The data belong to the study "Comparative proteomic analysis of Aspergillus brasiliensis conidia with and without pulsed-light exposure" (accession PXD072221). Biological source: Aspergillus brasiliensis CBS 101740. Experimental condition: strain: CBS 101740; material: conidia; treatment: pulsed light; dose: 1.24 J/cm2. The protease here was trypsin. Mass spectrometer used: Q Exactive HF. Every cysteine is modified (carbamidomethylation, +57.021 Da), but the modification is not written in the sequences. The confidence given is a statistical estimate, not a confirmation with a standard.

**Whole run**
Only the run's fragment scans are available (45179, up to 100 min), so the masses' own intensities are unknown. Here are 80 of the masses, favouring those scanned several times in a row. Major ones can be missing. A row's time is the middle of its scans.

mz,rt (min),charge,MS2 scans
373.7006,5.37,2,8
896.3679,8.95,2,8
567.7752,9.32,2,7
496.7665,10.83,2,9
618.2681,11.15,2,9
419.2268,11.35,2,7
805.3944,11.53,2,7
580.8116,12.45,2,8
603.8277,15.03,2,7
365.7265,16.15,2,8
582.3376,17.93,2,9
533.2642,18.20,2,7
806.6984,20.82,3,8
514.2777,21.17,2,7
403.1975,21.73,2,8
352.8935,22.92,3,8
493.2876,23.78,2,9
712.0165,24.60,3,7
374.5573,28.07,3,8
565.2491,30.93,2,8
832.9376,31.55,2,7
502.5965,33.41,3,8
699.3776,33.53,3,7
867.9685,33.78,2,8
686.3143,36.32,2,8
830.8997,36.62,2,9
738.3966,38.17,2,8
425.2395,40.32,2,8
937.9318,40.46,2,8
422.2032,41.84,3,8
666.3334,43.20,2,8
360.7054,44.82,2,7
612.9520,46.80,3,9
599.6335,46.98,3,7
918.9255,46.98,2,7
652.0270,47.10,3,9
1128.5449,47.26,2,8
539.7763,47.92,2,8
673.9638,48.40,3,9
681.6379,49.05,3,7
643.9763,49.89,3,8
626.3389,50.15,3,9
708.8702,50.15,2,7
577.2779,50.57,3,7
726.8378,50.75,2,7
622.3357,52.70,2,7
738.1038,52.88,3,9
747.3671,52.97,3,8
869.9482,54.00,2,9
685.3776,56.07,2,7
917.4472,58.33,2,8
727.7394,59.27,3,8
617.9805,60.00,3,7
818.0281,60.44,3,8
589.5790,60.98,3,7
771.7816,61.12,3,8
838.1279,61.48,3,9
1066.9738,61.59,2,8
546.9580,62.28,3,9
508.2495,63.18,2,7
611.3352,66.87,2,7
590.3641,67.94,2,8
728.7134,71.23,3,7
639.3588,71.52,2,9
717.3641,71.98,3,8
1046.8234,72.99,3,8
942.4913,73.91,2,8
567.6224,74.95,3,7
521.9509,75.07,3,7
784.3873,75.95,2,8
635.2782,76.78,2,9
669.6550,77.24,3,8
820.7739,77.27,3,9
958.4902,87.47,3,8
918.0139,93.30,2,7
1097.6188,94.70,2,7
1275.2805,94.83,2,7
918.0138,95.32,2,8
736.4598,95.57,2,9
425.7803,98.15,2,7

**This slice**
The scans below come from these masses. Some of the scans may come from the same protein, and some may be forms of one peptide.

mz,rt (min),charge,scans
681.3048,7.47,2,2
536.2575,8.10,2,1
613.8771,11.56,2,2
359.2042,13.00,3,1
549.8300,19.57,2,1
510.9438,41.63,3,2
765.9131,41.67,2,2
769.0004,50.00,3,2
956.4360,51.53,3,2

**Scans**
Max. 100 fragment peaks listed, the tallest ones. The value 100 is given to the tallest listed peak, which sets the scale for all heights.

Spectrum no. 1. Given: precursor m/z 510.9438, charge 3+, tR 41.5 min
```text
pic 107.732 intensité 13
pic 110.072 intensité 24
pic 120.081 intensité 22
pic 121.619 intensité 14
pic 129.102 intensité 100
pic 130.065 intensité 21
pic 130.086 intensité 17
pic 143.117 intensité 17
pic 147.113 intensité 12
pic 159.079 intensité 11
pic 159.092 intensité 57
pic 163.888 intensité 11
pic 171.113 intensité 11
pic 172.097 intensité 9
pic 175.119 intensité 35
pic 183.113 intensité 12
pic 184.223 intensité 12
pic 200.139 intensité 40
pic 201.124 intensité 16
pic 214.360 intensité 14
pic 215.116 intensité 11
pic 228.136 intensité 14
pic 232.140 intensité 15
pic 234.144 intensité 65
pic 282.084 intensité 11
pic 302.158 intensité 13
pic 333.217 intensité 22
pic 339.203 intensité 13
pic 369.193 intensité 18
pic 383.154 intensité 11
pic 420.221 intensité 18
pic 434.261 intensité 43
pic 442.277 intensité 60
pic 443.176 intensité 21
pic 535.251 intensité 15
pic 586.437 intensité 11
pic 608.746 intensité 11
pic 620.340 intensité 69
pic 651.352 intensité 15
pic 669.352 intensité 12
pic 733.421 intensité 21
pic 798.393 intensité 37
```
Shortlist: {"NLKPDTEIWTVSK": 0.99}
Protein: CENP-V/GFA domain-containing protein (ASPBRDRAFT_131017, A0A1L9UD32)
Peak assignments: 147.113 is y(1) +K | 234.144 is y(2) +S | 333.217 is y(3) +V | 434.261 is y(4) +T | 620.340 is y(5) +W | 733.421 is y(6) +I | 228.136 is b(2) +NL | 669.352 is b(6) | 798.393 is b(7) +E | 129.102 is y(1)-H2O | 130.086 is y(1)-NH3 | 302.158 is y(5)-NH3²⁺ | 339.203 is b(3)-NH3 | 651.352 is b(6)-H2O | 200.139 is a(2) | 183.113 is TV-H2O internal | 201.124 is TV internal | 443.176 is PDTE internal | 159.092 is W immonium

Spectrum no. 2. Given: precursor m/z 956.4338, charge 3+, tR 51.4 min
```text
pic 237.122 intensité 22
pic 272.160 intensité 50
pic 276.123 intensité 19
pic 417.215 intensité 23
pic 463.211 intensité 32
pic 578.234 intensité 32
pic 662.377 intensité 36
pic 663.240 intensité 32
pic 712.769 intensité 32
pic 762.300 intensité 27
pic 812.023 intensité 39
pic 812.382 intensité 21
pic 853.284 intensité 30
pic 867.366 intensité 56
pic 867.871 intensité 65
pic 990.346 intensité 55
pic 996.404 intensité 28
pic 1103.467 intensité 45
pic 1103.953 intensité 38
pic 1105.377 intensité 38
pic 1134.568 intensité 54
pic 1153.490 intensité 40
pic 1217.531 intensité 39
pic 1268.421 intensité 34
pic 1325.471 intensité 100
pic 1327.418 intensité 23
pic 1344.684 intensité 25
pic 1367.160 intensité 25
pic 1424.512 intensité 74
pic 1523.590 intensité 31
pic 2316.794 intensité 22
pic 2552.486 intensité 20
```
Shortlist: {"AVTYKVDVEEPLVVGYDHCDDCQR": 0.99}
Protein: CENP-V/GFA domain-containing protein (ASPBRDRAFT_131017, A0A1L9UD32)
Peak assignments: 463.211 is y(3) +CQR | 578.234 is y(4) +D | 853.284 is y(6) +CD | 990.346 is y(7) +H | 1105.377 is y(8) +D | 1268.421 is y(9) +Y | 1325.471 is y(10) +G | 663.240 is y(10)²⁺ | 1424.512 is y(11) +V | 712.769 is y(11)²⁺ | 1523.590 is y(12) +V | 762.300 is y(12)²⁺ | 867.366 is y(14)²⁺ +PL | 996.404 is y(16)²⁺ +EE | 1103.467 is y(18)²⁺ +DV | 272.160 is b(3) +AVT | 662.377 is b(6) +YKV | 1134.568 is b(10) | 1344.684 is b(12) +PL | 417.215 is b(4)-H2O | 867.871 is y(14)²⁺ M+1

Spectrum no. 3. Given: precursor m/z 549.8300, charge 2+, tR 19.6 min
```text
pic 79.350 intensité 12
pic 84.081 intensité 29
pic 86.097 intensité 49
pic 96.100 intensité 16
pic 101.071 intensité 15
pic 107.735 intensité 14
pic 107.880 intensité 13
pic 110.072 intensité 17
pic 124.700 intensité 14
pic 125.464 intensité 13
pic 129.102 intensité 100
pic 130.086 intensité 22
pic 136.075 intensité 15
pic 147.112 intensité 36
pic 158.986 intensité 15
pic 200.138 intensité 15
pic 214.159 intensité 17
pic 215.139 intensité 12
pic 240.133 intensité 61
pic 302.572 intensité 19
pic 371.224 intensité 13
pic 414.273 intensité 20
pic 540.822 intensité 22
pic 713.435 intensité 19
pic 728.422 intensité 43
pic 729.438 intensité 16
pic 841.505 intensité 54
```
Shortlist: {"EKLTVNGPIK": 0.90}
Protein: CENP-V/GFA domain-containing protein (ASPBRDRAFT_131017, A0A1L9UD32)
Peak assignments: 147.112 is y(1) +K | 414.273 is y(4) +GPI | 728.422 is y(7) +TVN | 841.505 is y(8) +L | 371.224 is b(3) +EKL | 129.102 is y(1)-H2O | 130.086 is y(1)-NH3 | 240.133 is b(2)-H2O | 540.822 is prec-H2O²⁺ | 84.081 is K-NH3 immonium | 86.097 is L/I immonium

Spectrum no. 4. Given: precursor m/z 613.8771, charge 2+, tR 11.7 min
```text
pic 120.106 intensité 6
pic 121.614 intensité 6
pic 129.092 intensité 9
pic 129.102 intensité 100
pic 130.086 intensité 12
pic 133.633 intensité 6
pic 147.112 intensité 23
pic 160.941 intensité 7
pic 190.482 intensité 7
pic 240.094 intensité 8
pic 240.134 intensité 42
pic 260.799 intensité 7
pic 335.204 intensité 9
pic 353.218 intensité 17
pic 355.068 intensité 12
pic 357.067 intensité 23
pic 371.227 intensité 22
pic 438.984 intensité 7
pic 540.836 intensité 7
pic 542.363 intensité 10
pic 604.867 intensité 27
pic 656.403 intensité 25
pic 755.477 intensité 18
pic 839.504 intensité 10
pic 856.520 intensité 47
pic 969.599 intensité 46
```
Relative to scan 3, the neutral mass is about 128.09 Da heavier. Shared peaks include scan 3's b(3) and y(1). Moved by the same mass: scan 3's y(4) to 542.363 (y(5) here), y(7) to 856.520 (y(8) here), y(8) to 969.599 (y(9) here).
Shortlist: {"EKLTVNGPIKK": 0.99}
Protein: CENP-V/GFA domain-containing protein (ASPBRDRAFT_131017, A0A1L9UD32)
Peak assignments: 147.112 is y(1) +K | 542.363 is y(5) | 656.403 is y(6) +N | 755.477 is y(7) +V | 856.520 is y(8) +T | 969.599 is y(9) +L | 371.227 is b(3) +EKL | 129.102 is y(1)-H2O | 130.086 is y(1)-NH3 | 839.504 is y(8)-NH3 | 540.836 is y(10)-NH3²⁺ | 240.134 is b(2)-H2O | 353.218 is b(3)-H2O | 604.867 is prec-H2O²⁺

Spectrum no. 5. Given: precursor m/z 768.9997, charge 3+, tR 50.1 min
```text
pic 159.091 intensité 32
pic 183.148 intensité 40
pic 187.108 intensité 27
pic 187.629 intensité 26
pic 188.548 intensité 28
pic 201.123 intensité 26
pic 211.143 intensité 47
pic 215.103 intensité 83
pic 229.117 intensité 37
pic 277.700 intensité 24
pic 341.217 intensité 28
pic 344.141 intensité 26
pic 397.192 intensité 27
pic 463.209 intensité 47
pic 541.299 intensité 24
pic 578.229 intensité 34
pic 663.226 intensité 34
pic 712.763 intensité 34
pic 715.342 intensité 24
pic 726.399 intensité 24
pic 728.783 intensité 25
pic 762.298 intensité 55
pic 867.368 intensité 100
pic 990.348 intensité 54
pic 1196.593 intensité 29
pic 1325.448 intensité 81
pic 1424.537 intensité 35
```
Relative to scan 2, this peptide measures about 562.30 Da lighter. The peaks in common include that scan's y(4), y(7), y(10), y(10)²⁺, y(11), y(11)²⁺, y(12)²⁺ and y(14)²⁺.
Shortlist: {"VDVEEPLVVGYDHCDDCQR": 0.90}
Protein: CENP-V/GFA domain-containing protein (ASPBRDRAFT_131017, A0A1L9UD32)
Peak assignments: 463.209 is y(3) +CQR | 578.229 is y(4) +D | 990.348 is y(7) +HCD | 1325.448 is y(10) +GYD | 663.226 is y(10)²⁺ | 1424.537 is y(11) +V | 712.763 is y(11)²⁺ | 762.298 is y(12)²⁺ +V | 867.368 is y(14)²⁺ +PL | 215.103 is b(2) +VD | 187.108 is a(2) | 183.148 is PL-CO internal | 201.123 is VE-CO internal | 211.143 is PL internal | 229.117 is VE internal | 344.141 is DVE internal

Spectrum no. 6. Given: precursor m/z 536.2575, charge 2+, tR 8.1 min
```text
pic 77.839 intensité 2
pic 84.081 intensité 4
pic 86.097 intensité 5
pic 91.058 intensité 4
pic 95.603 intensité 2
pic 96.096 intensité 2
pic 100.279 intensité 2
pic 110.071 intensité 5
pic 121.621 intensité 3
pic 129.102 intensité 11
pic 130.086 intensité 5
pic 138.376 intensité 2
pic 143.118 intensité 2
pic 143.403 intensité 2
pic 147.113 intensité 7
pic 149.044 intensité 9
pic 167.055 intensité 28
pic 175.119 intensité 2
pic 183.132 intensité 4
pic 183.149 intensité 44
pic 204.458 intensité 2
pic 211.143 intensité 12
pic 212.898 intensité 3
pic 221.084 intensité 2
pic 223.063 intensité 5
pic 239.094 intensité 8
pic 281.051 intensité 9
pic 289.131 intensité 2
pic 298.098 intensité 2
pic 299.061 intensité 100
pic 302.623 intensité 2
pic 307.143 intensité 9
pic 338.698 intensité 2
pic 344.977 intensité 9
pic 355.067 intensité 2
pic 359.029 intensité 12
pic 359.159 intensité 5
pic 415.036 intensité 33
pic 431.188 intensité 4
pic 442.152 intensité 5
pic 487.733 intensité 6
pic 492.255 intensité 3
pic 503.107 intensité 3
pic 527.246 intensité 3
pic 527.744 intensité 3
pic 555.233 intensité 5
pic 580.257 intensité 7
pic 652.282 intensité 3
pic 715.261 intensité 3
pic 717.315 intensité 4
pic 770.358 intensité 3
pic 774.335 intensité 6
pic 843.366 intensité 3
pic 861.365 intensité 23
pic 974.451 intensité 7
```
Shortlist: {"PLSGHCLCK": 0.99}
Protein: CENP-V/GFA domain-containing protein (ASPBRDRAFT_131017, A0A1L9UD32)
Peak assignments: 147.113 is y(1) +K | 307.143 is y(2) +C | 580.257 is y(4) +CL | 717.315 is y(5) +H | 359.159 is y(5)²⁺ | 774.335 is y(6) +G | 861.365 is y(7) +S | 431.188 is y(7)²⁺ | 974.451 is y(8) +L | 487.733 is y(8)²⁺ | 211.143 is b(2) +PL | 492.255 is b(5) +SGH | 652.282 is b(6) +C | 129.102 is y(1)-H2O | 130.086 is y(1)-NH3 | 289.131 is y(2)-H2O | 843.366 is y(7)-H2O | 183.149 is a(2) | 527.246 is prec-H2O²⁺ | 527.744 is prec-NH3²⁺ | 442.152 is SGHC internal | 84.081 is K-NH3 immonium | 86.097 is L/I immonium | 110.071 is H immonium

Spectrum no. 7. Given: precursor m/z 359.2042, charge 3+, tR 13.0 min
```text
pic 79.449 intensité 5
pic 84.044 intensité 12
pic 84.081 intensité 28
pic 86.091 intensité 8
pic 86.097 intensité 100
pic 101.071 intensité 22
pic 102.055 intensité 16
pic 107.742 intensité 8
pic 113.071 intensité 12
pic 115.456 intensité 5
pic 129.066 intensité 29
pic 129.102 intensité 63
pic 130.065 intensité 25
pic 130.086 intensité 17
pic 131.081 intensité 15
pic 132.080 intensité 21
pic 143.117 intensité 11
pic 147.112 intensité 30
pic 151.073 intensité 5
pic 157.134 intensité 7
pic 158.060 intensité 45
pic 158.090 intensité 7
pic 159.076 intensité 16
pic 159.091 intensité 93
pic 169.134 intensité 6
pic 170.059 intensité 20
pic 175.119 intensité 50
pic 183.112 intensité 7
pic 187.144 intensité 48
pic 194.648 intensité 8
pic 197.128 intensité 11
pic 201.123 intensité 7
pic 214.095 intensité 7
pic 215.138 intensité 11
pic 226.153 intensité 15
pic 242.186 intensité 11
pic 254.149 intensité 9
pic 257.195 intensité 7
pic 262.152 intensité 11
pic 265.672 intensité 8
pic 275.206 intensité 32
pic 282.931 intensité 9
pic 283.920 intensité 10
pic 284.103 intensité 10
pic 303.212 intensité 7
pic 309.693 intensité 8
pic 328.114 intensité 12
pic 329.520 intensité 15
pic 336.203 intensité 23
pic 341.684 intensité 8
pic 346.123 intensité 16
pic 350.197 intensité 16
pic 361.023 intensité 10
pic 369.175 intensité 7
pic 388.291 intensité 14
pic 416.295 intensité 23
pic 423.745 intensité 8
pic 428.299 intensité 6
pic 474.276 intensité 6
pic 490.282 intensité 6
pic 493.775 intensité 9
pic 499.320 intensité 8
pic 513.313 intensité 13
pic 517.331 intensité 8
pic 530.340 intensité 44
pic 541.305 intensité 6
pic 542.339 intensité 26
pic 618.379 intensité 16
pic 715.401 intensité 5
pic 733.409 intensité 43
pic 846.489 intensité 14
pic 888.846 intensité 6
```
Shortlist: {"AGTLDTEIKK": 0.99}
Protein: CENP-V/GFA domain-containing protein (ASPBRDRAFT_131017, A0A1L9UD32)
Peak assignments: 147.112 is y(1) +K | 275.206 is y(2) +K | 388.291 is y(3) +I | 194.648 is y(3)²⁺ | 517.331 is y(4) +E | 618.379 is y(5) +T | 309.693 is y(5)²⁺ | 733.409 is y(6) +D | 846.489 is y(7) +L | 423.745 is y(7)²⁺ | 474.276 is y(8)²⁺ +T | 129.066 is b(2) +AG | 129.102 is y(1)-H2O | 130.086 is y(1)-NH3 | 257.195 is y(2)-H2O | 499.320 is y(4)-H2O | 715.401 is y(6)-H2O | 493.775 is y(9)-H2O²⁺ | 101.071 is a(2) | 328.114 is DTE-H2O internal | 346.123 is DTE internal | 84.044 is E-H2O immonium | 84.081 is K-NH3 immonium | 86.097 is L/I immonium | 102.055 is E immonium

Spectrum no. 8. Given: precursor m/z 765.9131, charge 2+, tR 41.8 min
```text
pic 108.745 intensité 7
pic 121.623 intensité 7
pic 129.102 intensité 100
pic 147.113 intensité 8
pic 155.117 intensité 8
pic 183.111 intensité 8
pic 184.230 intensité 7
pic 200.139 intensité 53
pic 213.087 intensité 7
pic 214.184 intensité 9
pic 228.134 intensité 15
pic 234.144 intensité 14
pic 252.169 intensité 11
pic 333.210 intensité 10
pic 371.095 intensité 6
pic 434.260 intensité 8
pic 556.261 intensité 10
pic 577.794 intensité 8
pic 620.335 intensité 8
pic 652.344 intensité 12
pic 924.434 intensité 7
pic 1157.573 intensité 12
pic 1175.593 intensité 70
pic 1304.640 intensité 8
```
The same neutral mass as scan 1, in a different charge state and at about the same time. Shared peaks include scan 1's b(2), y(1), y(2), y(3), y(4) and y(5).
Shortlist: {"NLKPDTEIWTVSK": 0.99}
Protein: CENP-V/GFA domain-containing protein (ASPBRDRAFT_131017, A0A1L9UD32)
Peak assignments: 147.113 is y(1) +K | 234.144 is y(2) +S | 333.210 is y(3) +V | 434.260 is y(4) +T | 620.335 is y(5) +W | 1175.593 is y(10) | 652.344 is y(11)²⁺ +K | 228.134 is b(2) +NL | 129.102 is y(1)-H2O | 1157.573 is y(10)-H2O | 200.139 is a(2) | 213.087 is PD internal | 556.261 is PDTEI internal

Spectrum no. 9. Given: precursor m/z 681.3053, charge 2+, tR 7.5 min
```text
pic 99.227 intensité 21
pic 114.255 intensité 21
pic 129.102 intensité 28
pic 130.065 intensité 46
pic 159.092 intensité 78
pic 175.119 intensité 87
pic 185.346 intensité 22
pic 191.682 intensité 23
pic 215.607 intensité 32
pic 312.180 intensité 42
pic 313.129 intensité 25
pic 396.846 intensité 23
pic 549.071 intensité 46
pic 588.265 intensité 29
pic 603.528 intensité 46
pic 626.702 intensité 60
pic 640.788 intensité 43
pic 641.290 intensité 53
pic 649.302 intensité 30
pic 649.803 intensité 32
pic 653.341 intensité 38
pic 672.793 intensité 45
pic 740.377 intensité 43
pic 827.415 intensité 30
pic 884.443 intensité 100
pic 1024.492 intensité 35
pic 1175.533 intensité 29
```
Shortlist: {"WSGM(+15.99)GSSGNAVHR": 0.99}
Protein: CENP-V/GFA domain-containing protein (ASPBRDRAFT_131017, A0A1L9UD32)
Peak assignments: 175.119 is y(1) +R | 312.180 is y(2) +H | 653.341 is y(6) | 740.377 is y(7) +S | 827.415 is y(8) +S | 884.443 is y(9) +G | 1175.533 is y(12) +SGM(+15.99) | 588.265 is y(12)²⁺ | 1024.492 is y(11)-CH4SO | 313.129 is b(3)-H2O | 649.302 is prec-CH4SO²⁺ | 672.793 is prec-NH3²⁺ | 159.092 is W immonium | 649.803 is prec-CH4SO²⁺ M+1

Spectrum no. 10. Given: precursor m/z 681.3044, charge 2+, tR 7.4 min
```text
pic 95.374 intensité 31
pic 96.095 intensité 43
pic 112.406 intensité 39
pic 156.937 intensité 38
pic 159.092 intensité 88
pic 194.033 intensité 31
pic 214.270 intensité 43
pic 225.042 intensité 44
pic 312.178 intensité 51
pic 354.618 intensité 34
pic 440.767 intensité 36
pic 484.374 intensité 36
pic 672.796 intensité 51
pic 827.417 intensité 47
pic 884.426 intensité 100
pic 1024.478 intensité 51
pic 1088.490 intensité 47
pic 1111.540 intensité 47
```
The same precursor as scan 9 and at about the same time. Shared peaks include that scan's y(2), y(8) and y(9).
Shortlist: {"WSGM(+15.99)GSSGNAVHR": 0.90}
Protein: CENP-V/GFA domain-containing protein (ASPBRDRAFT_131017, A0A1L9UD32)
Peak assignments: 312.178 is y(2) +HR | 827.417 is y(8) | 884.426 is y(9) +G | 1088.490 is y(11) +GM(+15.99) | 672.796 is prec-NH3²⁺ | 159.092 is W immonium

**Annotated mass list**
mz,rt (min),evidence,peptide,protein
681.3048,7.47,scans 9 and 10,WSGM(+15.99)GSSGNAVHR,CENP-V/GFA domain-containing protein (A0A1L9UD32)
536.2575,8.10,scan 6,PLSGHCLCK,CENP-V/GFA domain-containing protein (A0A1L9UD32)
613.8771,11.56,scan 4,EKLTVNGPIKK,CENP-V/GFA domain-containing protein (A0A1L9UD32)
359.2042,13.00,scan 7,AGTLDTEIKK,CENP-V/GFA domain-containing protein (A0A1L9UD32)
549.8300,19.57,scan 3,EKLTVNGPIK,CENP-V/GFA domain-containing protein (A0A1L9UD32)
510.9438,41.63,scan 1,NLKPDTEIWTVSK,CENP-V/GFA domain-containing protein (A0A1L9UD32)
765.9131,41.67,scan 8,NLKPDTEIWTVSK,CENP-V/GFA domain-containing protein (A0A1L9UD32)
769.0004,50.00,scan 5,VDVEEPLVVGYDHCDDCQR,CENP-V/GFA domain-containing protein (A0A1L9UD32)
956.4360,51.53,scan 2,AVTYKVDVEEPLVVGYDHCDDCQR,CENP-V/GFA domain-containing protein (A0A1L9UD32)

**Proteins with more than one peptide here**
- Scans 1, 2, 3, 4, 5, 6, 7, 8, 9 and 10: 8 peptides of CENP-V/GFA domain-containing protein (ASPBRDRAFT_131017, A0A1L9UD32). These scans cover residues 2-34, 49-72 and 97-119 of its 136 residues.